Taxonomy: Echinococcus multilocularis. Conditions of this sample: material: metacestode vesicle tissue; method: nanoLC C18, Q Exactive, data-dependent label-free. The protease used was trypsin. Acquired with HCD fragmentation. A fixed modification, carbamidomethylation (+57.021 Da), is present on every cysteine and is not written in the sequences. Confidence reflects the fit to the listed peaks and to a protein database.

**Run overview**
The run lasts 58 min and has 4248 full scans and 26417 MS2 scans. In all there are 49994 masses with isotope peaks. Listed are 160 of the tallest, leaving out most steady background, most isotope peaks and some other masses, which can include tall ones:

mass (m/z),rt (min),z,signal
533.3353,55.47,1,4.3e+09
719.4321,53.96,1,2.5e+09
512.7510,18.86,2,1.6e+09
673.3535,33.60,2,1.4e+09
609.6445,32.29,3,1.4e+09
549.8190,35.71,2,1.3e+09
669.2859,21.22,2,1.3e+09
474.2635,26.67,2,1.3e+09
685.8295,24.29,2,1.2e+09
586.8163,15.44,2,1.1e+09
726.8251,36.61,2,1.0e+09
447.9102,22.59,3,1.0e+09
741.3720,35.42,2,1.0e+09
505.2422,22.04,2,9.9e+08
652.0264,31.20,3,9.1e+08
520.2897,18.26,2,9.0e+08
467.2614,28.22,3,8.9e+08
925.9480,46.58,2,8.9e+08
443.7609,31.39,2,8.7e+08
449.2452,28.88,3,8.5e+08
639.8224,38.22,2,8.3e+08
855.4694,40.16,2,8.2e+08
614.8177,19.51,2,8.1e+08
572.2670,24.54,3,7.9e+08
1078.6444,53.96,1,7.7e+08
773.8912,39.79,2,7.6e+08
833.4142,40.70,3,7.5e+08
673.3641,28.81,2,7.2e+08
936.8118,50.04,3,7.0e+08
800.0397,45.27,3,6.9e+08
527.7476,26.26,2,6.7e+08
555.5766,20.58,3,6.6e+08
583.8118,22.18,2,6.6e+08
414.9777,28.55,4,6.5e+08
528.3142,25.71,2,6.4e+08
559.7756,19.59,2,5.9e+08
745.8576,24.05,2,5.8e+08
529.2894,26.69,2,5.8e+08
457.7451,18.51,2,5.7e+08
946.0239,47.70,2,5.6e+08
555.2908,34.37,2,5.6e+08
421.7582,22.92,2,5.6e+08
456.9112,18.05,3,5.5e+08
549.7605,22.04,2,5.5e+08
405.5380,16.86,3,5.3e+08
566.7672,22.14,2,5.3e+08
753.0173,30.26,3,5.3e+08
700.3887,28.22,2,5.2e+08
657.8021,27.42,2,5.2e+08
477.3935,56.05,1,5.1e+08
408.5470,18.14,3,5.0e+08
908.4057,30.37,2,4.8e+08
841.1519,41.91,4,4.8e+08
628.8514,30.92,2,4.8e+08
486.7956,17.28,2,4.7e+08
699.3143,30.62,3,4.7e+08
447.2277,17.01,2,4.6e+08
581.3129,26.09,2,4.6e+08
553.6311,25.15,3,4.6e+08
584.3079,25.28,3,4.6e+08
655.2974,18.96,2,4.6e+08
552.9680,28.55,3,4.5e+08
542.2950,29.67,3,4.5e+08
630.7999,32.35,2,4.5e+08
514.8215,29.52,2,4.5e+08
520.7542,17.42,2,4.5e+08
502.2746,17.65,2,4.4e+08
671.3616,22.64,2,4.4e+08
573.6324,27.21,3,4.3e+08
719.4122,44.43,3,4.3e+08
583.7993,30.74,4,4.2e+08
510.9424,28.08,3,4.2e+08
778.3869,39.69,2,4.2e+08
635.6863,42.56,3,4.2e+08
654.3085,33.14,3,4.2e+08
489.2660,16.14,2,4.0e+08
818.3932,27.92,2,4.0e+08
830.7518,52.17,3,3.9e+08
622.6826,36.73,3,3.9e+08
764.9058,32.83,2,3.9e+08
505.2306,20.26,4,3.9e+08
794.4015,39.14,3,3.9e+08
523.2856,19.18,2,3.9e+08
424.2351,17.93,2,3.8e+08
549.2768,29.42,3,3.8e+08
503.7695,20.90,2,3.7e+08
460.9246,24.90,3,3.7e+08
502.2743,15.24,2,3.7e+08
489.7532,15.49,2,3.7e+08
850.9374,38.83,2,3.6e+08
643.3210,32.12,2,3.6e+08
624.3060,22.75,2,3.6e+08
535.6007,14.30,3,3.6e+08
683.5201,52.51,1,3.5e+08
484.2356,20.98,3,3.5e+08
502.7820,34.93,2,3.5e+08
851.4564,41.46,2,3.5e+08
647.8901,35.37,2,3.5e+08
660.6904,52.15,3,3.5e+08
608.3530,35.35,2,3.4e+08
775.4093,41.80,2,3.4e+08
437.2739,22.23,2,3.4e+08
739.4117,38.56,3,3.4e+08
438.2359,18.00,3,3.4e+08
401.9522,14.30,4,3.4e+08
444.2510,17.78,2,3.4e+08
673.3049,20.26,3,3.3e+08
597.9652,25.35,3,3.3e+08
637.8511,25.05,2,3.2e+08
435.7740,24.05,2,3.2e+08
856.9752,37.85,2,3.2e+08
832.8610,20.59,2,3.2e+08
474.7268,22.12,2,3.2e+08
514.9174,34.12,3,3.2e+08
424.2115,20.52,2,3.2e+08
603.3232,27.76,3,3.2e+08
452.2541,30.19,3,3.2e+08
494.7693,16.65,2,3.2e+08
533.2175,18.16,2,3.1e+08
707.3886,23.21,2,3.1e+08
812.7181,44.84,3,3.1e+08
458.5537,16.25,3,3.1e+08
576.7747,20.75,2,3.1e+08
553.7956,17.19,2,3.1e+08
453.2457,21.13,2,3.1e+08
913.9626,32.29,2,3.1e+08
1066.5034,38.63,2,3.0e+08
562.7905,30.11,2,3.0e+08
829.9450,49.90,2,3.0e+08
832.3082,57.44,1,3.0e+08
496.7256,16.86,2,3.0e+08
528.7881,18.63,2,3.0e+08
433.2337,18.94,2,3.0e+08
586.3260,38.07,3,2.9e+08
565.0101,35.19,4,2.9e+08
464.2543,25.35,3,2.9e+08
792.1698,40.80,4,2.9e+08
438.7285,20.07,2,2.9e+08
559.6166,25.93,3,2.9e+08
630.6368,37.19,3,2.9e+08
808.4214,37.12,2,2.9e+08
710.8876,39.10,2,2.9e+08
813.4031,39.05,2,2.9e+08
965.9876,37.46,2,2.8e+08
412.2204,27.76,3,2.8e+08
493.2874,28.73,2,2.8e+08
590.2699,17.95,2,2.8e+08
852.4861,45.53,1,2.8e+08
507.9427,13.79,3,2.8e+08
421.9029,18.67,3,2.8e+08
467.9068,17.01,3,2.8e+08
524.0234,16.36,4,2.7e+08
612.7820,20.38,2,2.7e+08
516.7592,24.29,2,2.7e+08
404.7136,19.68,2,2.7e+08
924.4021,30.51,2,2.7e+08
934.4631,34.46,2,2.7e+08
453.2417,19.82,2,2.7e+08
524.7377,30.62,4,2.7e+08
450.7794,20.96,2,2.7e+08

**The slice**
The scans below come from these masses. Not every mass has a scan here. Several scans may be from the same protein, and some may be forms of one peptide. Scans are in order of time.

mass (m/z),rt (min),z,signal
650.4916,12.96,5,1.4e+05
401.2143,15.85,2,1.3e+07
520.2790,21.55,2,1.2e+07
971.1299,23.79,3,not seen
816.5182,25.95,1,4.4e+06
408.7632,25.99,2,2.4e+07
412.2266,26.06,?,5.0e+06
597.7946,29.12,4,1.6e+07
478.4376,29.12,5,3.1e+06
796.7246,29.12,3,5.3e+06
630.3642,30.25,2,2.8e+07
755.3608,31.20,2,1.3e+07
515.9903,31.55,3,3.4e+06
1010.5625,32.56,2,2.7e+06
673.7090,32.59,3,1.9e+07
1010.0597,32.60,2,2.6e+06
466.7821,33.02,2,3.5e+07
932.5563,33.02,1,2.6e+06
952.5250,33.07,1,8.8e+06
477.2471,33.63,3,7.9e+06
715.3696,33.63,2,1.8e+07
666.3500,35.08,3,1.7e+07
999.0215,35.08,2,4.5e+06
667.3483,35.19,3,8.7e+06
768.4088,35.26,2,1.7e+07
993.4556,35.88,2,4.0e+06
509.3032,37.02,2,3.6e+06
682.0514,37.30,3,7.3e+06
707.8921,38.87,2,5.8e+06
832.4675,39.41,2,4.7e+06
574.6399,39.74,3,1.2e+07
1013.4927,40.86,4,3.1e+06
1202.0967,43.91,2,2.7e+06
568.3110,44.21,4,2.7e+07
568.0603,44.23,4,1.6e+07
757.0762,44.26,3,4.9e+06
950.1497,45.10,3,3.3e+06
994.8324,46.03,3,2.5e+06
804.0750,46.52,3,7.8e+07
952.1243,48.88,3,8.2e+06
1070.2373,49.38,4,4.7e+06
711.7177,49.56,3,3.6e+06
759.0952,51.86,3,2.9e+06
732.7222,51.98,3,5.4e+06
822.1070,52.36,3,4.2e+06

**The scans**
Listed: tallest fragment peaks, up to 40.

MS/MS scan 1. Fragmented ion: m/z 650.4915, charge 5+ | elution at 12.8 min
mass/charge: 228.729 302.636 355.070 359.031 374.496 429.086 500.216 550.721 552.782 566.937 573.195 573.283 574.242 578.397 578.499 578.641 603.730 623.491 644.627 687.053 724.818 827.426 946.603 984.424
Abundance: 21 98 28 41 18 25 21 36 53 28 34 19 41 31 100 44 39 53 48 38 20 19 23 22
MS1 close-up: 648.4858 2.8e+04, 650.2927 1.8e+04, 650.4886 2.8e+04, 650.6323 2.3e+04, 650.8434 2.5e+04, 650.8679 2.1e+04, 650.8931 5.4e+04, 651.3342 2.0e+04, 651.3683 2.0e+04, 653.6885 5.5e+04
Interpreted peaks: nothing assigned
Rank 1: unidentified

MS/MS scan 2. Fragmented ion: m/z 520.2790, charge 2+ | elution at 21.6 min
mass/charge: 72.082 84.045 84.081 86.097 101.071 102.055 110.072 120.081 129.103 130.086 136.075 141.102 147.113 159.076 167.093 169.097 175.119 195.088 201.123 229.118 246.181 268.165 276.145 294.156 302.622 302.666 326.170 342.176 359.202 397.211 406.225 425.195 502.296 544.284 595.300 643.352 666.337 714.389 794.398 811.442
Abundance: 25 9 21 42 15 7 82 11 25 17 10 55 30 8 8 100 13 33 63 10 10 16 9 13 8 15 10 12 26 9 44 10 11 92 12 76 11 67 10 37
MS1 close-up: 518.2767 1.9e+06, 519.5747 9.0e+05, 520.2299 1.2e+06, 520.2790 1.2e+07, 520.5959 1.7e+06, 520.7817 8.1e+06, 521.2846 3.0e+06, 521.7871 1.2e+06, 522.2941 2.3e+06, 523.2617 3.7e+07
Interpreted peaks: 175.12 y1 | 359.20 y3 | 544.28 y5 | 643.35 y6 | 714.39 y7 | 811.44 y8 | 406.23 y8²⁺ | 229.12 b2 | 326.17 b3 | 397.21 b4 | 342.18 y3-NH3 | 201.12 a2 | 141.10 internal PA-CO | 169.10 internal PA | 268.17 internal PAV | 72.08 imm. V | 84.05 imm. Q-NH3 | 86.10 imm. L/I | 101.07 imm. Q
Rank 1: DLPAVGQPSR (confident, 99%)
Likely also present: HGVMIGAQVK [z=2] - 147.11 y1 | 195.09 b2 | 246.18 y2 | 294.16 b3 | 425.20 b4 | 502.30 y5 | 595.30 b6 | 666.34 b7 | 794.40 b8

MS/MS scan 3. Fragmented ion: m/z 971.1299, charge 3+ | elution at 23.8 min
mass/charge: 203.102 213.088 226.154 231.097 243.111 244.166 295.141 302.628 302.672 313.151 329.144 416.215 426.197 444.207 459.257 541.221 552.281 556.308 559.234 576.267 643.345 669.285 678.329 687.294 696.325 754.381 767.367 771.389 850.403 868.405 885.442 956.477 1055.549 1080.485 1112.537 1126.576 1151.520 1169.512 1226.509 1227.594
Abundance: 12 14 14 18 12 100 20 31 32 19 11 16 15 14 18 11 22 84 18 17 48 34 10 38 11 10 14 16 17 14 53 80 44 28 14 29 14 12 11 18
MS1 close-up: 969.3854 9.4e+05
Interpreted peaks: 244.17 y2 | 459.26 y4 | 556.31 y5 | 643.35 y6 | 771.39 y7 | 885.44 y8 | 956.48 y9 | 1055.55 y10 | 1126.58 y11 | 1112.54 y24²⁺ | 231.10 b2 | 444.21 b5 | 559.23 b6 | 687.29 b7 | 226.15 y2-H2O | 754.38 y7-NH3 | 868.41 y8-NH3 | 213.09 b2-H2O | 426.20 b5-H2O | 541.22 b6-H2O | 669.29 b7-H2O | 203.10 a2 | 416.22 a5 | 243.11 internal NQ | 295.14 internal QSP-H2O | 313.15 internal QSP | 329.14 internal GGVD
Rank 1: TEGGVDQPPTGGAASGATETAVANQSPSQPK at M+1 (probable, 90%)

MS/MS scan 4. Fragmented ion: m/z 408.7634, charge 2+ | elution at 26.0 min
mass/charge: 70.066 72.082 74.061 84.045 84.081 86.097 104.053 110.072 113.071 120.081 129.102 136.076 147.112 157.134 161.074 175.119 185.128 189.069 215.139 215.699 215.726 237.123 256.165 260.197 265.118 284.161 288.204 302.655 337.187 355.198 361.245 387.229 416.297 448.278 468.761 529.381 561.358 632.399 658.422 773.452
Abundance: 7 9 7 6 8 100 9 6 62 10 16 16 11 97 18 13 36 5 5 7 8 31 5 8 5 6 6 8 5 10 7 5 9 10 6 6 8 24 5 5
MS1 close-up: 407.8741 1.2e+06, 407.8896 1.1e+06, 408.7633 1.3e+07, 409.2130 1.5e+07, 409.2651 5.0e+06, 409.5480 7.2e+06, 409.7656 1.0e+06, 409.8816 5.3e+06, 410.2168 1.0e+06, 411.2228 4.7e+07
Interpreted peaks: 147.11 y1 | 260.20 y2 | 361.25 y3 | 448.28 y4 | 561.36 y5 | 632.40 y6 | 185.13 b2 | 256.17 b3 | 129.10 y1-H2O | 157.13 a2 | 215.14 internal TL | 74.06 imm. T | 84.08 imm. K-NH3 | 86.10 imm. L/I
Rank 1: ALALSTLK (confident, 99%)
Likely also present: GMTYDEIKIR [z=3] - 175.12 y1 | 189.07 b2 | 288.20 y2 | 416.30 y3 | 529.38 y4 | 658.42 y5 | 773.45 y6

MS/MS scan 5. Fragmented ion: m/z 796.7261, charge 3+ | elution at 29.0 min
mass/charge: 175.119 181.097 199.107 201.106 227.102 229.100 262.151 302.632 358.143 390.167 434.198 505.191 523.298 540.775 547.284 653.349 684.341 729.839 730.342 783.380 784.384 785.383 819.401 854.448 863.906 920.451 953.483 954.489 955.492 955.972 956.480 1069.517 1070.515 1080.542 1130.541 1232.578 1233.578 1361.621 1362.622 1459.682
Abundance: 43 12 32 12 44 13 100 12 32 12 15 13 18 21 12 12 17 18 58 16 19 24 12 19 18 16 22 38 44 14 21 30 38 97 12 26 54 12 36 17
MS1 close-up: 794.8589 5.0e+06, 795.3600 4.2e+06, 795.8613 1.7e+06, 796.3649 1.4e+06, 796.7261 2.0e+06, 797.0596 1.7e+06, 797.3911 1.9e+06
Interpreted peaks: 175.12 y1 | 262.15 y2 | 434.20 y4 | 547.28 y5 | 684.34 y6 | 854.45 y8 | 1080.54 y10 | 540.78 y10²⁺ | 863.91 y16²⁺ | 920.45 y17²⁺ | 955.97 y18²⁺ | 1130.54 y21²⁺ | 199.11 b2-NH3 | 956.48 y18²⁺+i
Rank 1: KSDFALTASYSHPEGLHIGDSR (confident, 99%)

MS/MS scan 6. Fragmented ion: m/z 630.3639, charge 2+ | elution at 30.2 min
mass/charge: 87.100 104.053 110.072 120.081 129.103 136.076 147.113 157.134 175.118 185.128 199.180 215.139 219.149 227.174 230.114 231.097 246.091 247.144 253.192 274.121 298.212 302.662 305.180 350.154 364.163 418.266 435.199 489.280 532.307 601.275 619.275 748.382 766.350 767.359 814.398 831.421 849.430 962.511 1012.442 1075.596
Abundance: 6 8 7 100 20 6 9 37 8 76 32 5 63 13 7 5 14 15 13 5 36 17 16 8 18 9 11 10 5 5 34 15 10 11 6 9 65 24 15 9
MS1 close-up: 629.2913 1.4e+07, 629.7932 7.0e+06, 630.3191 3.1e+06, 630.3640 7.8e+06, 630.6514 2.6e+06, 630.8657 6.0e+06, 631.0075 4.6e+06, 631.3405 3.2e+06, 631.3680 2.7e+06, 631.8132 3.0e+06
Interpreted peaks: 147.11 y1 | 305.18 y3 | 418.27 y4 | 532.31 y5 | 748.38 y7 | 849.43 y8 | 962.51 y9 | 1075.60 y10 | 185.13 b2 | 298.21 b3 | 129.10 y1-H2O | 831.42 y8-H2O | 157.13 a2
Rank 1: LALITESNLGTK (confident, 99%)

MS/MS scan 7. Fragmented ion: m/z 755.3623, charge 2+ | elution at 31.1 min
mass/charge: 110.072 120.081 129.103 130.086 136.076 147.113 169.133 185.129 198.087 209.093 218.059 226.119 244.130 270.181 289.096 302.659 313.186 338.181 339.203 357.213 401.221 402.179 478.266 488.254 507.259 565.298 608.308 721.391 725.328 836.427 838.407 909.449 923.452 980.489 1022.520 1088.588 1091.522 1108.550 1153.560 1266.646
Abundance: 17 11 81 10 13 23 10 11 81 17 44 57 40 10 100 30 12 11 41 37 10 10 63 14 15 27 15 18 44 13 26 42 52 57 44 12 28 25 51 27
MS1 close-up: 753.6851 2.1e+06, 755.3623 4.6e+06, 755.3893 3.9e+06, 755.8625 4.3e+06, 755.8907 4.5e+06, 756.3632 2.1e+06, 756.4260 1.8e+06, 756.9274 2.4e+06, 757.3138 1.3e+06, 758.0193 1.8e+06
Interpreted peaks: 147.11 y1 | 478.27 y4 | 565.30 y5 | 725.33 y6 | 838.41 y7 | 909.45 y8 | 980.49 y9 | 1108.55 y10 | 218.06 b2 | 289.10 b3 | 402.18 b4 | 129.10 y1-H2O | 130.09 y1-NH3 | 1091.52 y10-NH3 | 185.13 internal AL | 313.19 internal ALQ | 120.08 imm. F
Rank 1: GCALQAAICSPSFK (confident, 99%)

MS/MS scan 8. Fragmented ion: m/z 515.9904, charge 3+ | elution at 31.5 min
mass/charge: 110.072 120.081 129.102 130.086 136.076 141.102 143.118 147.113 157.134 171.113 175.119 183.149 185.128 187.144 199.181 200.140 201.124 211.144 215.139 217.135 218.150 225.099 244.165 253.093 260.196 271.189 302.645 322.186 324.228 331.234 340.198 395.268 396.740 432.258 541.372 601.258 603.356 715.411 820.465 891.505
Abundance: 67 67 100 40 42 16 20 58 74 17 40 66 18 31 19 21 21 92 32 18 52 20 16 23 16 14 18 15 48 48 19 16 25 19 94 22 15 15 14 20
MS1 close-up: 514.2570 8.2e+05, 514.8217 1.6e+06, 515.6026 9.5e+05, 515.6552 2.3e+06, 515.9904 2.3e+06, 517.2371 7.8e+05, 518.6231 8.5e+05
Interpreted peaks: nothing assigned
Rank 1: no reliable match

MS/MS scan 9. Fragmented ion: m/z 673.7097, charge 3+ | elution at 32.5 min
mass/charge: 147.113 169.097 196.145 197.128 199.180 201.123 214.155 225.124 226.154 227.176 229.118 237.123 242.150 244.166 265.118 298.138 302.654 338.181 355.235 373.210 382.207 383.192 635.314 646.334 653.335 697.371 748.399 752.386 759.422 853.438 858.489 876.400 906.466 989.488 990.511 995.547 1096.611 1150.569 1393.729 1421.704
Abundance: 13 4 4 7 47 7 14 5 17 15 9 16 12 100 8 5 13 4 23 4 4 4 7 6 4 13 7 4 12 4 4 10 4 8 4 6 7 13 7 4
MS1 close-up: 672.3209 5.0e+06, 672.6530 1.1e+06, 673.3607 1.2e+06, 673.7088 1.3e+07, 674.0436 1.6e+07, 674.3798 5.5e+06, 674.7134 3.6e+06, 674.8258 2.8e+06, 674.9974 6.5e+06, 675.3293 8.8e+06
Interpreted peaks: 147.11 y1 | 244.17 y2 | 646.33 y6 | 759.42 y7 | 858.49 y8 | 995.55 y9 | 1096.61 y10 | 1393.73 y13 | 697.37 y13²⁺ | 227.18 b2 | 355.24 b3 | 226.15 y2-H2O | 199.18 a2 | 169.10 internal PA | 201.12 internal TV | 214.16 internal IQ-CO | 242.15 internal IQ | 298.14 internal PAE | 338.18 internal THV | 635.31 internal PAETHV
Rank 1: IIQLGTPAETHVLTVSDPK (confident, 99%)

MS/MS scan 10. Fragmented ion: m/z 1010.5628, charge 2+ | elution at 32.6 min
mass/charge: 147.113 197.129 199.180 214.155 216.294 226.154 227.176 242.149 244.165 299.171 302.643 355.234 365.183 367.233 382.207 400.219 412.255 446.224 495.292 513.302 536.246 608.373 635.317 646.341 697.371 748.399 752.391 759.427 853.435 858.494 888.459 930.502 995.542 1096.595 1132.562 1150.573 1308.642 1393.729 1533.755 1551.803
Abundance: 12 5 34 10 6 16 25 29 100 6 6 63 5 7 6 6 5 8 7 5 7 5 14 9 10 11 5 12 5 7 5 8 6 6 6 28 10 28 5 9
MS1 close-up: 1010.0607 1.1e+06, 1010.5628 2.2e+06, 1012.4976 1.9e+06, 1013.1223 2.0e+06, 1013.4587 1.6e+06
Interpreted peaks: 147.11 y1 | 244.17 y2 | 446.22 y4 | 646.34 y6 | 759.43 y7 | 858.49 y8 | 1096.60 y10 | 1393.73 y13 | 697.37 y13²⁺ | 1551.80 y15 | 227.18 b2 | 355.23 b3 | 226.15 y2-H2O | 888.46 y17-NH3²⁺ | 608.37 b6-H2O | 199.18 a2 | 214.16 internal IQ-CO | 242.15 internal IQ | 299.17 internal QLG | 400.22 internal QLGT | 412.26 internal IQLG | 536.25 internal PAETH | 635.32 internal PAETHV
Rank 1: IIQLGTPAETHVLTVSDPK at M+1 (confident, 99%)

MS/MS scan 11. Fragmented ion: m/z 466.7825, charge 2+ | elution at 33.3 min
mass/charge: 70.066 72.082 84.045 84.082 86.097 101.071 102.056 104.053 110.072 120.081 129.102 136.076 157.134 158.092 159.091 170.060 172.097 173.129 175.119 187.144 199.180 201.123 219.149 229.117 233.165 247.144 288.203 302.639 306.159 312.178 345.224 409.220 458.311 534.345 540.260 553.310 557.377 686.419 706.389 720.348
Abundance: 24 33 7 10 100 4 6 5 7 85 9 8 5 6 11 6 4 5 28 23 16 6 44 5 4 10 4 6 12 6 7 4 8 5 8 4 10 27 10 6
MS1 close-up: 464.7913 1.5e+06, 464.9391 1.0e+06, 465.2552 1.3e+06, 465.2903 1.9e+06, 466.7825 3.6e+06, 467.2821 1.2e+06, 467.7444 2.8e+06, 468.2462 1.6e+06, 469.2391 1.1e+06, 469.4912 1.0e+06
Interpreted peaks: 175.12 y1 | 288.20 y2 | 345.22 y3 | 458.31 y4 | 557.38 y5 | 686.42 y6 | 247.14 b2 | 158.09 y1-NH3 | 219.15 a2 | 201.12 internal VE-CO | 229.12 internal VE | 72.08 imm. V | 84.05 imm. E-H2O | 86.10 imm. L/I | 102.06 imm. E | 120.08 imm. F
Rank 1: FVEVLGLR (confident, 99%)

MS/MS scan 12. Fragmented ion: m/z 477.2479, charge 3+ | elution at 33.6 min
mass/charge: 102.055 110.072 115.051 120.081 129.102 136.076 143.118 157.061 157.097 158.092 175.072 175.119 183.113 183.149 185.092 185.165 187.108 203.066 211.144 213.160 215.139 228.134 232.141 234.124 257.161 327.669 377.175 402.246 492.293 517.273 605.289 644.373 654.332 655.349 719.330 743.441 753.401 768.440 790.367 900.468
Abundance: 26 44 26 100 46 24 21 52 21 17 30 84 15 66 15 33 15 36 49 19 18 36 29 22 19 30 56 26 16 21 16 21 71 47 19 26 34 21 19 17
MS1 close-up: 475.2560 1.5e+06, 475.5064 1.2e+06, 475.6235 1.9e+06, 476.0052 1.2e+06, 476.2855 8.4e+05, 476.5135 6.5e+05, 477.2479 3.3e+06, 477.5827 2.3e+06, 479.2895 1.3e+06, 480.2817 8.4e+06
Interpreted peaks: 175.12 y1 | 377.18 y3 | 605.29 y5 | 719.33 y6 | 790.37 y7 | 115.05 b2 | 158.09 y1-NH3 | 102.06 imm. E
Rank 1: GGGIEILANEVSDR (probable, 90%)
Likely also present: SDVLNFVHDNLR [z=3] - 203.07 b2 | 402.25 y3 | 517.27 y4 | 654.33 y5 | 753.40 y6 | 900.47 y7

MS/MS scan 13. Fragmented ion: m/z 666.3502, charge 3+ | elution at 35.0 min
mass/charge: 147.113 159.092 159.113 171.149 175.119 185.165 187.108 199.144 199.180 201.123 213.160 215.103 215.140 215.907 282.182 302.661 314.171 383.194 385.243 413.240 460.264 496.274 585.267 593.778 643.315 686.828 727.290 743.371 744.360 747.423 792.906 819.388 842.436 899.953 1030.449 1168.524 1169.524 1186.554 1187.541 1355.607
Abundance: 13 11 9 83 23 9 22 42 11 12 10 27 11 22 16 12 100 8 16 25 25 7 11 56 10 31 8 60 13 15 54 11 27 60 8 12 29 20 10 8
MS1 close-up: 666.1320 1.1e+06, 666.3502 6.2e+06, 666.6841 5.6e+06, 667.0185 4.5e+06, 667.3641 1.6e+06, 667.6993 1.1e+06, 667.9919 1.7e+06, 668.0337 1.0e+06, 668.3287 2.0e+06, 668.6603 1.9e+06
Interpreted peaks: 175.12 y1 | 460.26 y3 | 1186.55 y9 | 593.78 y9²⁺ | 643.32 y10²⁺ | 686.83 y11²⁺ | 743.37 y12²⁺ | 792.91 y13²⁺ | 842.44 y14²⁺ | 899.95 y15²⁺ | 199.14 b2 | 314.17 b3 | 413.24 b4 | 1169.52 y9-NH3 | 585.27 y9-NH3²⁺ | 171.15 a2 | 385.24 a4 | 159.11 internal SV-CO | 185.17 internal VL-CO | 187.11 internal SV | 201.12 internal LS | 213.16 internal VL | 215.10 internal VD | 727.29 internal PSYYTD
Rank 1: VVDVVLSVPSYYTDRER (confident, 99%)

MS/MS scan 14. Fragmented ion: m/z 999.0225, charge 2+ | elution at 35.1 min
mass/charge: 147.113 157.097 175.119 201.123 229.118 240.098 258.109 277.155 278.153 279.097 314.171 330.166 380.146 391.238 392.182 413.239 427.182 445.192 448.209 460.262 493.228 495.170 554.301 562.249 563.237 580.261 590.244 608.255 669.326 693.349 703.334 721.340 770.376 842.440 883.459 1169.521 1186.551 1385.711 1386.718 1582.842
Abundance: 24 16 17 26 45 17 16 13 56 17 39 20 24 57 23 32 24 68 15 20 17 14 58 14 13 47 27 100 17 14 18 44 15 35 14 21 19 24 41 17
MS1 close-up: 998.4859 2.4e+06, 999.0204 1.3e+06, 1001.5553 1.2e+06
Same neutral mass as scan 13, in a different charge state and at about the same time. Shared peaks include scan 13's b3, b4, y1, y3, y9 and y14²⁺.
Interpreted peaks: 175.12 y1 | 460.26 y3 | 1186.55 y9 | 842.44 y14²⁺ | 314.17 b3 | 413.24 b4 | 1169.52 y9-NH3
Rank 1: VVDVVLSVPSYYTDRER (probable, 90%)

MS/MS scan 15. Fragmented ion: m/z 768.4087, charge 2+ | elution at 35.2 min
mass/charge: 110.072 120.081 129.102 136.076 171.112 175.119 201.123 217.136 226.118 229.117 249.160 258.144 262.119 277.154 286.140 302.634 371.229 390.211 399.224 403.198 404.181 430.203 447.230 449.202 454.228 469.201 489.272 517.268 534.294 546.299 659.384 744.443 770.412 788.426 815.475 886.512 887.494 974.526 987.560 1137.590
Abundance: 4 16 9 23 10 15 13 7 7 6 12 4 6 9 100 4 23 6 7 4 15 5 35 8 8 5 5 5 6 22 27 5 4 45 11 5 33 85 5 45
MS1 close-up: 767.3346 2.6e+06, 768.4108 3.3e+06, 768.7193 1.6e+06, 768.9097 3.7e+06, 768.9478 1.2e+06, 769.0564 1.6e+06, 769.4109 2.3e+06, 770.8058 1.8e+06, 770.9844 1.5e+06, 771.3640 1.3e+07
Interpreted peaks: 175.12 y1 | 390.21 y4 | 447.23 y5 | 546.30 y6 | 659.38 y7 | 788.43 y8 | 887.49 y9 | 974.53 y10 | 1137.59 y11 | 171.11 b2 | 286.14 b3 | 399.22 b4 | 430.20 y5-NH3 | 770.41 y8-H2O | 258.14 a3 | 371.23 a4 | 201.12 internal DL-CO | 229.12 internal DL | 249.16 internal LY-CO | 277.15 internal LY | 449.20 internal GDLY | 136.08 imm. Y
Rank 1: LGDLYSVELVGGGTR (confident, 99%)

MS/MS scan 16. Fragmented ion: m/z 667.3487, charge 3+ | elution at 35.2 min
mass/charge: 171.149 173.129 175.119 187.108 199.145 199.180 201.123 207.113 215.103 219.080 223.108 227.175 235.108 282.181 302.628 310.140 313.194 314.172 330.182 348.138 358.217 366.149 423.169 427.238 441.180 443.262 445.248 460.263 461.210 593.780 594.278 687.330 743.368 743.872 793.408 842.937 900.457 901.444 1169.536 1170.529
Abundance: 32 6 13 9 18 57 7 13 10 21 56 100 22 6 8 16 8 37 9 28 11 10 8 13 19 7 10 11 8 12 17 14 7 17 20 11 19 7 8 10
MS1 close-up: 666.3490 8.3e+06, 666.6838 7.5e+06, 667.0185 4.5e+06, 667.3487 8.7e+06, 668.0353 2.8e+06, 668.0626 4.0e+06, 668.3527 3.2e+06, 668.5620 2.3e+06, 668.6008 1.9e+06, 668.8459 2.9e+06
Interpreted peaks: 175.12 y1 | 460.26 y3 | 593.78 y9²⁺ | 743.37 y12²⁺ | 199.15 b2 | 314.17 b3 | 1169.54 y9-NH3 | 171.15 a2 | 594.28 y9²⁺+i | 743.87 y12²⁺+i | 1170.53 y9-NH3+i
Rank 1: VVDVVLSVPSYYTDRER at M+3 (likely, 80%); another sequence or form (unlikely, 20%)

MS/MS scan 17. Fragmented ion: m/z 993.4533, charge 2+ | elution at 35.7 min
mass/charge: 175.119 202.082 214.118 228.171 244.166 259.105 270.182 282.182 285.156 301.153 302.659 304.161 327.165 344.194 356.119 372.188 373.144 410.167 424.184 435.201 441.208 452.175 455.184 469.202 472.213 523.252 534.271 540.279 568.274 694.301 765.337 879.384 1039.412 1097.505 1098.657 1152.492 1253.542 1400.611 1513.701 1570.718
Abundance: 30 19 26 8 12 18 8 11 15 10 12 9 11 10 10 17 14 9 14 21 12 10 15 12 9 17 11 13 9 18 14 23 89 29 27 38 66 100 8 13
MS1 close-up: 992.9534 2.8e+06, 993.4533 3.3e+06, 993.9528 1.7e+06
Interpreted peaks: 175.12 y1 | 304.16 y2 | 435.20 y3 | 534.27 y4 | 694.30 y5 | 765.34 y6 | 879.38 y7 | 1039.41 y8 | 1152.49 y9 | 1253.54 y10 | 1400.61 y11 | 1513.70 y12 | 1570.72 y13 | 214.12 b2 | 301.15 b3 | 472.21 b5 | 455.18 b5-NH3 | 568.27 b6-NH3 | 202.08 internal NS | 259.11 internal SNG | 285.16 internal NGI | 372.19 internal SNGI | 373.14 internal NSNG
Rank 1: VNSNGIFTICNACVMER at M+1 (probable, 95%)

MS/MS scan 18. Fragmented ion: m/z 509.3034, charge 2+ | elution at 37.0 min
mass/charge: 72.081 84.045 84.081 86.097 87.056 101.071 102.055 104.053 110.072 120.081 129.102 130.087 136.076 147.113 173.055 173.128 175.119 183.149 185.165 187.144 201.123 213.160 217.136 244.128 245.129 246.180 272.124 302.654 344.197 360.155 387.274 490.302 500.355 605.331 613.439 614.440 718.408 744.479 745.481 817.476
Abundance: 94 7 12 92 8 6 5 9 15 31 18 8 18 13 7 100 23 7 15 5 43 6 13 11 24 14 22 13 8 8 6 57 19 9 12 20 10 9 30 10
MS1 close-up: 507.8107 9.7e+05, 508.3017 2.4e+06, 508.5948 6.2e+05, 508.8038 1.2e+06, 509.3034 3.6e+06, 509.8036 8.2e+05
Interpreted peaks: 147.11 y1 | 246.18 y2 | 490.30 y4 | 605.33 y5 | 718.41 y6 | 817.48 y7 | 201.12 b2 | 129.10 y1-H2O | 130.09 y1-NH3 | 173.13 a2 | 185.17 internal LV-CO | 213.16 internal LV | 217.14 internal PF-CO | 245.13 internal PF | 344.20 internal PFV | 360.16 internal DPF | 72.08 imm. V | 84.08 imm. K-NH3 | 86.10 imm. L/I | 120.08 imm. F
Rank 1: SLVIDPFVK (confident, 99%)

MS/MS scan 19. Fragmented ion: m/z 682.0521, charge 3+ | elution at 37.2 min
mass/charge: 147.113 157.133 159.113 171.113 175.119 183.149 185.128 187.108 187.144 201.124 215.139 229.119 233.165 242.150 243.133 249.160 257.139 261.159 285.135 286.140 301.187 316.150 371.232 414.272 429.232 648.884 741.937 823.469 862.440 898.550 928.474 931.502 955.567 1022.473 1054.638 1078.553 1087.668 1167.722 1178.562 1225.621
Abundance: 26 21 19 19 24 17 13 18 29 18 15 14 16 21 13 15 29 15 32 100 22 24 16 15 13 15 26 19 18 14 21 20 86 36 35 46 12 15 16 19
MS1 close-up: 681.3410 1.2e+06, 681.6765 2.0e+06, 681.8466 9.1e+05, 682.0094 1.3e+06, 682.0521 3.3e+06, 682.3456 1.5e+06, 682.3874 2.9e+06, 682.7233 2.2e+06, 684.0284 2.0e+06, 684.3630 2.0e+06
Against scan 15, the neutral mass is about 508.33 Da heavier. Recurring here: that scan's b2 and b3. Shifted by that mass: scan 15's y4 to 898.55 (y9 here), y5 to 955.57 (y10 here), y6 to 1054.64 (y11 here), y7 to 1167.72 (y12 here).
Interpreted peaks: 147.11 y1 | 159.11 y3²⁺ | 414.27 y4 | 898.55 y9 | 955.57 y10 | 1054.64 y11 | 1167.72 y12 | 648.88 y13²⁺ | 741.94 y15²⁺ | 823.47 y16²⁺ | 171.11 b2 | 286.14 b3 | 187.11 internal SV | 201.12 internal DL-CO | 215.14 internal EL-CO | 229.12 internal DL | 243.13 internal EL | 316.15 internal SVE | 429.23 internal SVEL
Rank 1: LGDLYSVELVGGGTRIPAVK (confident, 99%)

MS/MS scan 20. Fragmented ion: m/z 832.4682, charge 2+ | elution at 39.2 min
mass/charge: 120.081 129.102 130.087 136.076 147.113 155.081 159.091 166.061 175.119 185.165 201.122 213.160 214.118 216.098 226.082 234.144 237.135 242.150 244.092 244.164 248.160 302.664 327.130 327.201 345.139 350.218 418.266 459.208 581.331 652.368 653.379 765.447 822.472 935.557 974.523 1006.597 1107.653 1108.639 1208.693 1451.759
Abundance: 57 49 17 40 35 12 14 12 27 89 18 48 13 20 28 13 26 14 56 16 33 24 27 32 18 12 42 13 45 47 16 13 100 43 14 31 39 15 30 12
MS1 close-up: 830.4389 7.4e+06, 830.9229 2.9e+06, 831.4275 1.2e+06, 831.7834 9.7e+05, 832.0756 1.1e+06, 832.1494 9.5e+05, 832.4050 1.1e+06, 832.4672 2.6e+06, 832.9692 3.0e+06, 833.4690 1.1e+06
Interpreted peaks: 147.11 y1 | 248.16 y2 | 418.27 y4 | 581.33 y5 | 652.37 y6 | 765.45 y7 | 822.47 y8 | 935.56 y9 | 1006.60 y10 | 1107.65 y11 | 1208.69 y12 | 1451.76 y14 | 213.16 b2 | 327.20 b3 | 129.10 y1-H2O | 130.09 y1-NH3 | 185.17 a2 | 214.12 internal VN | 216.10 internal NE-CO | 226.08 internal NE-H2O | 242.15 internal AIG | 244.09 internal NE | 327.13 internal NET-H2O | 345.14 internal NET | 136.08 imm. Y
Rank 1: LVNETTAIGIAYGLTK (confident, 99%)

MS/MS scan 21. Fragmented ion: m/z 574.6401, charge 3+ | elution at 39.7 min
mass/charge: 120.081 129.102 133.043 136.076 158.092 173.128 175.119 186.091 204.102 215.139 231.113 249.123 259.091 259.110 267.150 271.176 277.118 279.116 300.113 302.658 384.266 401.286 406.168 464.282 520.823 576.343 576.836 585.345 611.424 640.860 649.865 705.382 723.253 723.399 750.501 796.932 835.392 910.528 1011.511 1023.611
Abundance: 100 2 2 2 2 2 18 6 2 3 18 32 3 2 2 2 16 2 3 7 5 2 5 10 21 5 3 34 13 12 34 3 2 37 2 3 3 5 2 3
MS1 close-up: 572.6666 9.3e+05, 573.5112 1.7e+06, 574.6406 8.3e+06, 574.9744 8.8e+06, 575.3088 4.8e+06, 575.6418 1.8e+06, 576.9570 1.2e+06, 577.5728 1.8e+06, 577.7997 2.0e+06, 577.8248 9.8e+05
Interpreted peaks: 175.12 y1 | 401.29 y3 | 611.42 y5 | 384.27 y6²⁺ | 464.28 y7²⁺ | 520.82 y8²⁺ | 585.35 y9²⁺ | 649.87 y10²⁺ | 723.40 y11²⁺ | 796.93 y12²⁺ | 277.12 b2 | 158.09 y1-NH3 | 271.18 y2-NH3 | 750.50 y6-NH3 | 910.53 y7-NH3 | 1023.61 y8-NH3 | 576.34 y9-H2O²⁺ | 576.84 y9-NH3²⁺ | 640.86 y10-H2O²⁺ | 259.11 b2-H2O | 249.12 a2 | 259.09 internal EE | 120.08 imm. F | 133.04 imm. C(cam)
Rank 1: EFFEEICRPLLLR (confident, 99%)

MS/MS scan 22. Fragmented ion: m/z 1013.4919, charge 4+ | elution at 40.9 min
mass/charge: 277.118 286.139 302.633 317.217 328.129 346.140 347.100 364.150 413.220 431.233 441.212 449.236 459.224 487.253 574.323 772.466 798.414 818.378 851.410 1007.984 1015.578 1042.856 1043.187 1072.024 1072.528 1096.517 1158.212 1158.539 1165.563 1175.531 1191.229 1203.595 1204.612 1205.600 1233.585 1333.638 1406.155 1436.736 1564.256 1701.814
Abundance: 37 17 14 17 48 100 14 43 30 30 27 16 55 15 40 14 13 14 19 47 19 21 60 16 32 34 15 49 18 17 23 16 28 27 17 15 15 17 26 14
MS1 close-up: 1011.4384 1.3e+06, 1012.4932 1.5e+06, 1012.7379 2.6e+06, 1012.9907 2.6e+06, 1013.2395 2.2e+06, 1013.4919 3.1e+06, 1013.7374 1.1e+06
Interpreted peaks: 317.22 y3 | 574.32 y6 | 818.38 y8 | 1701.81 y16 | 851.41 y16²⁺ | 1007.98 y19²⁺ | 1072.02 y20²⁺ | 1233.59 y22²⁺ | 1333.64 y24²⁺ | 1042.86 y28³⁺ | 1158.21 y31³⁺ | 1191.23 y32³⁺ | 277.12 b2 | 364.15 b3 | 346.14 b3-H2O | 459.22 b4-H2O | 1165.56 b20-NH3²⁺ | 286.14 internal VDA | 347.10 internal DAC | 1043.19 y28³⁺+i | 1072.53 y20²⁺+i | 1158.54 y31³⁺+i
Rank 1: EFSIVDACPYSISLHWKPTDGVVEVERDEDAGEVAK at M+3 (probable, 90%)

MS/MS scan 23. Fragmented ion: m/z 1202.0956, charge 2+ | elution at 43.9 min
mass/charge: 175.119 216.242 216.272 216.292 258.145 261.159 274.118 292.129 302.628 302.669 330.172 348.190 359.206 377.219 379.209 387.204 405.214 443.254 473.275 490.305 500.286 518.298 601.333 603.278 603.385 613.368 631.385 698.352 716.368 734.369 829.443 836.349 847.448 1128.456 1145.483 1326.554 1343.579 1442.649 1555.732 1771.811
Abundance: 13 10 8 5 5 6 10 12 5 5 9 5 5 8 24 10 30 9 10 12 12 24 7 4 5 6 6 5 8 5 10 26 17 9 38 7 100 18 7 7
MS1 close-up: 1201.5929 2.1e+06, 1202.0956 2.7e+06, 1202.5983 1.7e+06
Interpreted peaks: 175.12 y1 | 836.35 y6 | 1145.48 y9 | 1343.58 y11 | 1442.65 y12 | 1555.73 y13 | 1771.81 y15 | 258.15 b3 | 405.21 b4 | 518.30 b5 | 631.39 b6 | 847.45 b8 | 1128.46 y9-NH3 | 1326.55 y11-NH3 | 387.20 b4-H2O | 500.29 b5-H2O | 613.37 b6-H2O | 829.44 b8-H2O | 377.22 a4 | 490.31 a5 | 603.39 a6 | 261.16 internal FL | 274.12 internal GSF-H2O | 292.13 internal GSF | 348.19 internal SFL
Rank 1: IGSFLITDIVPTPPDNCCQVR at M+1 (confident, 99%)

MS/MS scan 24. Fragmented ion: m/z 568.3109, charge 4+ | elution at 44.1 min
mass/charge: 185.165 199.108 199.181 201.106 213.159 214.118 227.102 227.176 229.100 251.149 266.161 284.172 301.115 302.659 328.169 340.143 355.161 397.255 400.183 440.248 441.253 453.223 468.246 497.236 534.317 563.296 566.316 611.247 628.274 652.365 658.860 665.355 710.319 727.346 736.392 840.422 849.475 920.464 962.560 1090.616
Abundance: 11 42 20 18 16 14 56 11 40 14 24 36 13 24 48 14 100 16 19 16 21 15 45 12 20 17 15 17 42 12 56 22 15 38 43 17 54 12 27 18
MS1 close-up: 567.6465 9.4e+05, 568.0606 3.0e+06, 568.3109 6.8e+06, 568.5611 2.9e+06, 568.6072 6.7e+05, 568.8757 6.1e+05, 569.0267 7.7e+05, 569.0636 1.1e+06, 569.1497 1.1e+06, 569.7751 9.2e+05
Interpreted peaks: 284.17 y2 | 397.26 y3 | 534.32 y4 | 665.36 y5 | 736.39 y6 | 849.48 y7 | 962.56 y8 | 1090.62 y9 | 658.86 y11²⁺ | 214.12 b2 | 400.18 b4 | 497.24 b5 | 628.27 b6 | 727.35 b7 | 840.42 b8 | 266.16 y2-H2O | 611.25 b6-NH3 | 710.32 b7-NH3 | 185.17 internal VL-CO | 199.11 internal EP-CO | 199.18 internal LL-CO | 201.11 internal PM-CO | 213.16 internal VL | 227.10 internal EP | 227.18 internal LL | 229.10 internal PM | 251.15 internal HL | 301.12 internal NGE | 328.17 internal PMV | 340.14 internal AMH | 355.16 internal PEQ | 441.25 internal PMVL | 468.25 internal LPEQ | 652.37 internal PEQILA
Rank 1: VNGEPMVLLPEQILAMHLHK at M+1 (confident, 99%)

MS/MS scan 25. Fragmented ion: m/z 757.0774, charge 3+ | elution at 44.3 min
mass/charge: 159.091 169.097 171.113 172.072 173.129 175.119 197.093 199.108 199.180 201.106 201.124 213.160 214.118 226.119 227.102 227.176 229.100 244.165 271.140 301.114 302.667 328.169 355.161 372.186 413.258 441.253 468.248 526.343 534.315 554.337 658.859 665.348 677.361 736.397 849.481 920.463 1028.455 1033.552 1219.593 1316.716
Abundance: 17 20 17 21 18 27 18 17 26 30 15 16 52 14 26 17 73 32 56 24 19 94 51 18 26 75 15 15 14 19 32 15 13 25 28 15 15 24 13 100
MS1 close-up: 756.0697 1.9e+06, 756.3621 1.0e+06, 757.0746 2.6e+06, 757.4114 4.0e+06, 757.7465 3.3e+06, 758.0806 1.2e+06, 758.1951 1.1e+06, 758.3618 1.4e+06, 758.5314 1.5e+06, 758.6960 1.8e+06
Interpreted peaks: 534.32 y4 | 665.35 y5 | 736.40 y6 | 849.48 y7 | 1316.72 y11 | 658.86 y11²⁺ | 214.12 b2 | 271.14 b3 | 197.09 b2-NH3 | 301.11 internal NGE | 328.17 internal PMV | 355.16 internal PEQ | 441.25 internal PMVL | 468.25 internal LPEQ | 554.34 internal PMVLL
Rank 1: VNGEPMVLLPEQILAMHLHK (probable, 90%)

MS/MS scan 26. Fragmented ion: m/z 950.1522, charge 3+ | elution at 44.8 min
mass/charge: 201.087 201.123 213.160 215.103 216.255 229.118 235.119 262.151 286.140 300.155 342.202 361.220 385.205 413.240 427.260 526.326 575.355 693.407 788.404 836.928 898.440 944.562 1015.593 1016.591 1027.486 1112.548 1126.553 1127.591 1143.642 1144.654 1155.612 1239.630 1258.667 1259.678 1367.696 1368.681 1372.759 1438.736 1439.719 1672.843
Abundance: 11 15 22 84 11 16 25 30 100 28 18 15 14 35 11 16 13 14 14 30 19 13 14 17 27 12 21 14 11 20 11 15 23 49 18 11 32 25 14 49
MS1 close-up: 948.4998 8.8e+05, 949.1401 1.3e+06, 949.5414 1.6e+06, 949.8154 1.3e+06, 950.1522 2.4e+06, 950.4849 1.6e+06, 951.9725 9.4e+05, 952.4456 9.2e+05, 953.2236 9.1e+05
Interpreted peaks: 898.44 y7 | 1027.49 y8 | 1126.55 y9 | 1239.63 y10 | 1367.70 y11 | 1438.74 y12 | 788.40 y13²⁺ | 1672.84 y14 | 836.93 y14²⁺ | 215.10 b2 | 286.14 b3 | 385.21 b4 | 201.09 internal EA | 201.12 internal VE-CO | 213.16 internal LV | 229.12 internal VE | 235.12 internal PH | 300.16 internal AVE | 342.20 internal LVE
Rank 1: DVAVEATTFQLPHAQLVEFTEFQAR at M+1 (probable, 90%)

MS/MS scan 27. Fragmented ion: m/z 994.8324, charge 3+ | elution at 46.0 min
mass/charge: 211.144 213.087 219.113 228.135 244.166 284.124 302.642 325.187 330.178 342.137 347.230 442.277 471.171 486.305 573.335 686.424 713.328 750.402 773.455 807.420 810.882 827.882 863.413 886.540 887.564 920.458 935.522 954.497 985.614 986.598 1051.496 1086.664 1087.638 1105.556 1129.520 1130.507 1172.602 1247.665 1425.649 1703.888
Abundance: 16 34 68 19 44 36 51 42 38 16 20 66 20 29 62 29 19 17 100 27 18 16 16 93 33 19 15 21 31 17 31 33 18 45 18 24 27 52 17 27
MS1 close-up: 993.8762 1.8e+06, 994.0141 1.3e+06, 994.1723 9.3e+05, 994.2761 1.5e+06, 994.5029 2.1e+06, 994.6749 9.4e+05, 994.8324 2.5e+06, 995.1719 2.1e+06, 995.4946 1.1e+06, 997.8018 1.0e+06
Interpreted peaks: 347.23 y3 | 920.46 y8 | 1051.50 y9 | 1105.56 b10
Rank 1: KIMSTNSTEIPINVECLMEDTDISLK at M+1 (possible, 55%); another sequence or form (possible, 45%)

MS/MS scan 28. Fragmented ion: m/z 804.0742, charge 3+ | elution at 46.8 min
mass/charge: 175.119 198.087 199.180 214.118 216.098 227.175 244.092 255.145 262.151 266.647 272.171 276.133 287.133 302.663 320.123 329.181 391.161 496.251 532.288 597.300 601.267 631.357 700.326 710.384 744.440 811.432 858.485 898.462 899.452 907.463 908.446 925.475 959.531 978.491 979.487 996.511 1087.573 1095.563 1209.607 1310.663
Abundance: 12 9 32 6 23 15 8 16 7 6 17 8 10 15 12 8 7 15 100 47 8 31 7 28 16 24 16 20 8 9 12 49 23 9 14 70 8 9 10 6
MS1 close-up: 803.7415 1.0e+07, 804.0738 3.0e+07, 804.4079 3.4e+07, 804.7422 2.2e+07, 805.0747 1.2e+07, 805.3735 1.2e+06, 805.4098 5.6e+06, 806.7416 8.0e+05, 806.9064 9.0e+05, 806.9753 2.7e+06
Interpreted peaks: 175.12 y1 | 262.15 y2 | 496.25 y4 | 597.30 y5 | 710.38 y6 | 811.43 y7 | 925.48 y8 | 996.51 y9 | 1310.66 y12 | 227.18 b2 | 898.46 b9 | 907.46 y8-H2O | 908.45 y8-NH3 | 978.49 y9-H2O | 979.49 y9-NH3 | 199.18 a2 | 198.09 internal TN-H2O | 214.12 internal NV | 216.10 internal TN | 287.13 internal ATN | 329.18 internal NTI
Rank 1: LLGSAAEQQMATNVANTITSFSR (confident, 99%)
Likely also present: FDGALNVDLTEFQTNLVPYPR [z=3] - 272.17 y2 | 320.12 b3 | 391.16 b4 | 532.29 y4 | 631.36 y5 | 744.44 y6 | 858.49 y7 | 959.53 y8

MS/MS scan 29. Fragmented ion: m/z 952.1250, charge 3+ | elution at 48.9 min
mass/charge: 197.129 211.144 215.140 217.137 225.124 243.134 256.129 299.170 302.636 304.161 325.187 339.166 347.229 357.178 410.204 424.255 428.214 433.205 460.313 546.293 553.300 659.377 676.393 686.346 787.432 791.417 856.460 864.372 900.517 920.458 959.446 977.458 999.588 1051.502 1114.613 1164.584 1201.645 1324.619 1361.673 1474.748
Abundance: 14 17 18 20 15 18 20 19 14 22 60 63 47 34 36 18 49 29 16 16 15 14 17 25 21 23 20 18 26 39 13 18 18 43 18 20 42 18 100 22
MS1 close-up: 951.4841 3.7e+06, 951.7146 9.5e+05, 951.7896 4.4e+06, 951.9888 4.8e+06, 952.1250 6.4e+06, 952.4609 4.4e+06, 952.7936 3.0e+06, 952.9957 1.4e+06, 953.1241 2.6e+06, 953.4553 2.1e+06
Interpreted peaks: 347.23 y3 | 460.31 y4 | 676.39 y6 | 791.42 y7 | 920.46 y8 | 1051.50 y9 | 1164.58 y10 | 1324.62 y11 | 433.21 b4 | 864.37 b8 | 977.46 b9 | 959.45 b9-H2O | 217.14 a2 | 325.19 internal PIN | 424.26 internal PINV | 553.30 internal PINVE
Rank 1: IMSTNSTEIPINVECLMEDTDISLK at M+1 (probable, 90%)

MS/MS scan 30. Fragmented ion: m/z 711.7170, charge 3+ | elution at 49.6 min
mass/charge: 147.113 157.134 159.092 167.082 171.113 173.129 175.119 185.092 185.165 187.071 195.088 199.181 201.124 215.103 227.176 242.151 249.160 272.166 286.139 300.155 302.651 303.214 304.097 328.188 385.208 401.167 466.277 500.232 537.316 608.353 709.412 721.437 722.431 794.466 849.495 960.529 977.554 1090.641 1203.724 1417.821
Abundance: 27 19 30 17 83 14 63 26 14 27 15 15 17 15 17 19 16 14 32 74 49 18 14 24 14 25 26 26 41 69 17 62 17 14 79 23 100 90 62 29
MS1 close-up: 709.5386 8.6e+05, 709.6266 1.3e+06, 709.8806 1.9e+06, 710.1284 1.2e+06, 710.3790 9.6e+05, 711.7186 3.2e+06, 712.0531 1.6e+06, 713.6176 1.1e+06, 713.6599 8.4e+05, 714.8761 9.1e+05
Interpreted peaks: 175.12 y1 | 303.21 y2 | 466.28 y3 | 537.32 y4 | 608.35 y5 | 721.44 y6 | 849.50 y7 | 977.55 y8 | 1090.64 y9 | 1203.72 y10 | 1417.82 y12 | 709.41 y12²⁺ | 794.47 y14²⁺ | 171.11 b2 | 300.16 b3 | 960.53 y8-NH3 | 187.07 internal GE | 199.18 internal LL-CO | 215.10 internal DV | 227.18 internal LL | 242.15 internal LQ | 286.14 internal DGI | 304.10 internal MDG | 328.19 internal IDV | 385.21 internal GIDV | 401.17 internal DGID
Rank 1: LGEMDGIDVLLQQLAAYKR (confident, 99%)

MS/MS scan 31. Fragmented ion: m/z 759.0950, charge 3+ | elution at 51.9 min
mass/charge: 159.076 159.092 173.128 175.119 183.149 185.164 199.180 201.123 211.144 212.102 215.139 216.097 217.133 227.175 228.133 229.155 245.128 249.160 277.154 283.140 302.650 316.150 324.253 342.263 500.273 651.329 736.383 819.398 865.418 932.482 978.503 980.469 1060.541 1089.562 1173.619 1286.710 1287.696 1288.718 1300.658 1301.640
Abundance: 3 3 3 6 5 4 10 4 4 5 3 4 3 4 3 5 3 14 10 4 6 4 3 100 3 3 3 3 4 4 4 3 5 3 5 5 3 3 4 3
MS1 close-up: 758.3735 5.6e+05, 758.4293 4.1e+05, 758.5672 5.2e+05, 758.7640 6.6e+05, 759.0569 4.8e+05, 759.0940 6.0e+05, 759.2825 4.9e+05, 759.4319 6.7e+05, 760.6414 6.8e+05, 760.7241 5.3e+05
Interpreted peaks: 175.12 y1 | 819.40 y7 | 932.48 y8 | 1060.54 y9 | 1173.62 y10 | 1286.71 y11 | 277.15 b2 | 249.16 a2
Rank 1: LYVSEVLAILLQLDDANKTR at M+1 (probable, 90%)

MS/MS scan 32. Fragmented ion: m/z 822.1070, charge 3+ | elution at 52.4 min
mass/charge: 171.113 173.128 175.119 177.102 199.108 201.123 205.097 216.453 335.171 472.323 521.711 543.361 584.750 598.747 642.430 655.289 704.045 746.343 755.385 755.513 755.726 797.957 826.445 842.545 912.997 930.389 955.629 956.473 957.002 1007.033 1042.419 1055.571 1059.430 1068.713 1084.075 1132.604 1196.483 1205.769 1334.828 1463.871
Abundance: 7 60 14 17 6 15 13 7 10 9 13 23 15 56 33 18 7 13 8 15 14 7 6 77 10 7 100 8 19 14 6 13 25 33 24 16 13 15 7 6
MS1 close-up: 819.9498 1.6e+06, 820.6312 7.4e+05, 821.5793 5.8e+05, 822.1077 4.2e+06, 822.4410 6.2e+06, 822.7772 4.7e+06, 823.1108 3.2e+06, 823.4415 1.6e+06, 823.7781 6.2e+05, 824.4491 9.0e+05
Interpreted peaks: 175.12 y1 | 472.32 y4 | 543.36 y5 | 642.43 y6 | 755.51 y7 | 842.55 y8 | 955.63 y9 | 1068.71 y10 | 1205.77 y11 | 1463.87 y13 | 797.96 y14²⁺ | 913.00 y16²⁺ | 1007.03 y18²⁺ | 1055.57 y19²⁺ | 1084.08 y20²⁺ | 1132.60 y21²⁺ | 201.12 b2 | 746.34 b14-H2O²⁺ | 173.13 a2 | 171.11 internal VA | 199.11 internal PT
Rank 1: SLPGPTSTEMEEHIISIVAALLR (confident, 99%)

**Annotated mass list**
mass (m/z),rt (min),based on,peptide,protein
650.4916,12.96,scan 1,unlabelled,-
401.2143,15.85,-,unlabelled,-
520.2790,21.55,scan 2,DLPAVGQPSR,Heat shock 70 kDa protein 4 (A0A068YEG5)
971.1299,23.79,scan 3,TEGGVDQPPTGGAASGATETAVANQSPSQPK at M+1,Heat shock 70 kDa protein 4 (A0A068YEG5)
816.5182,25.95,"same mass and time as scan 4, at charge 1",ALALSTLK,Heat shock 70 kDa protein 4 (A0A068YEG5)
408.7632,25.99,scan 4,ALALSTLK,Heat shock 70 kDa protein 4 (A0A068YEG5)
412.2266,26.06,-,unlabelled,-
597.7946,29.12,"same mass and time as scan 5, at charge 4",KSDFALTASYSHPEGLHIGDSR,Heat shock 70 kDa protein 4 (A0A068YEG5)
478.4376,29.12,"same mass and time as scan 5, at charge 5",KSDFALTASYSHPEGLHIGDSR,Heat shock 70 kDa protein 4 (A0A068YEG5)
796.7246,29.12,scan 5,KSDFALTASYSHPEGLHIGDSR,Heat shock 70 kDa protein 4 (A0A068YEG5)
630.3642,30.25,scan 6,LALITESNLGTK,Heat shock 70 kDa protein 4 (A0A068YEG5)
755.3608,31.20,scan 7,GCALQAAICSPSFK,Heat shock 70 kDa protein 4 (A0A068YEG5)
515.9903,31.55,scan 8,unlabelled,-
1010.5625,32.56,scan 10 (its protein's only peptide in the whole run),IIQLGTPAETHVLTVSDPK at M+1,Pyruvate kinase (A0A068YLV8) (rests on one peptide)
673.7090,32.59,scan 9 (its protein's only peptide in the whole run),IIQLGTPAETHVLTVSDPK,Pyruvate kinase (A0A068YLV8) (rests on one peptide)
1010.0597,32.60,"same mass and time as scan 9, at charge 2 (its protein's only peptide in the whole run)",IIQLGTPAETHVLTVSDPK,Pyruvate kinase (A0A068YLV8) (rests on one peptide)
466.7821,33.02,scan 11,FVEVLGLR,Beta-catenin-like protein 1 (A0A068YHB5)
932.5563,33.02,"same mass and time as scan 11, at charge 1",FVEVLGLR,Beta-catenin-like protein 1 (A0A068YHB5)
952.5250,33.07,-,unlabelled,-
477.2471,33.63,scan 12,GGGIEILANEVSDR,Heat shock 70 kDa protein 4 (A0A068YEG5)
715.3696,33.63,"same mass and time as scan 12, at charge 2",GGGIEILANEVSDR,Heat shock 70 kDa protein 4 (A0A068YEG5)
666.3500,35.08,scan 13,VVDVVLSVPSYYTDRER,Heat shock 70 kDa protein 4 (A0A068YEG5)
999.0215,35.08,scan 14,VVDVVLSVPSYYTDRER,Heat shock 70 kDa protein 4 (A0A068YEG5)
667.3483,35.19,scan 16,VVDVVLSVPSYYTDRER at M+3 (uncertain),"Heat shock 70 kDa protein 4 (A0A068YEG5), if the peptide is right"
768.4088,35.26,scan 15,LGDLYSVELVGGGTR,Heat shock 70 kDa protein 4 (A0A068YEG5)
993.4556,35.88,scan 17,VNSNGIFTICNACVMER at M+1,Heat shock 70 kDa protein 4 (A0A068YEG5)
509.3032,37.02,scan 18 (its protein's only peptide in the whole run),SLVIDPFVK,Uncharacterized protein (A0A087W0E5) (rests on one peptide)
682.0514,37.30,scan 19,LGDLYSVELVGGGTRIPAVK,Heat shock 70 kDa protein 4 (A0A068YEG5)
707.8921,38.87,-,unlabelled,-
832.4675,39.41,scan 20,LVNETTAIGIAYGLTK,Heat shock 70 kDa protein 4 (A0A068YEG5)
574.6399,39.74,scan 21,EFFEEICRPLLLR,Heat shock 70 kDa protein 4 (A0A068YEG5)
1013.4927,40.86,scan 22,EFSIVDACPYSISLHWKPTDGVVEVERDEDAGEVAK at M+3,Heat shock 70 kDa protein 4 (A0A068YEG5)
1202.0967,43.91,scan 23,IGSFLITDIVPTPPDNCCQVR at M+1,Heat shock 70 kDa protein 4 (A0A068YEG5)
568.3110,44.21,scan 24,VNGEPMVLLPEQILAMHLHK at M+1,Heat shock 70 kDa protein 4 (A0A068YEG5)
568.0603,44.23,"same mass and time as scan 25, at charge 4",VNGEPMVLLPEQILAMHLHK,Heat shock 70 kDa protein 4 (A0A068YEG5)
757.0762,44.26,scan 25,VNGEPMVLLPEQILAMHLHK,Heat shock 70 kDa protein 4 (A0A068YEG5)
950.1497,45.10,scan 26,DVAVEATTFQLPHAQLVEFTEFQAR at M+1,Heat shock 70 kDa protein 4 (A0A068YEG5)
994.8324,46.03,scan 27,KIMSTNSTEIPINVECLMEDTDISLK at M+1 (uncertain),"Heat shock 70 kDa protein 4 (A0A068YEG5), if the peptide is right"
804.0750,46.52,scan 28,LLGSAAEQQMATNVANTITSFSR,Heat shock 70 kDa protein 4 (A0A068YEG5)
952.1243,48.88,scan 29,IMSTNSTEIPINVECLMEDTDISLK at M+1,Heat shock 70 kDa protein 4 (A0A068YEG5)
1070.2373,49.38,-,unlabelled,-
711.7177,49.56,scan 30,LGEMDGIDVLLQQLAAYKR,Beta-catenin-like protein 1 (A0A068YHB5)
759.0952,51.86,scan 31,LYVSEVLAILLQLDDANKTR at M+1,Beta-catenin-like protein 1 (A0A068YHB5)
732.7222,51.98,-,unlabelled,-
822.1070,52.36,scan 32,SLPGPTSTEMEEHIISIVAALLR,Beta-catenin-like protein 1 (A0A068YHB5)

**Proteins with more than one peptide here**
- Scans 2, 3, 4, 5, 6, 7, 12, 13, 14, 15, 17, 19, 20, 21, 22, 23, 24, 25, 26, 28 and 29: 19 peptides of Heat shock 70 kDa protein 4 (EmuJ_000938600, A0A068YEG5). These scans cover residues 22-35, 49-71, 107-155, 172-187, 189-198, 278-302, 306-318, 326-353, 377-390, 393-428, 452-494, 499-515, 551-581 and 594-618 of its 789 residues. Scans 16 and 27 may belong here too.
- Scans 11, 30, 31 and 32: 4 peptides of Beta-catenin-like protein 1 (EmuJ_000926800, A0A068YHB5). These scans cover residues 272-310, 403-410 and 435-457 of its 627 residues.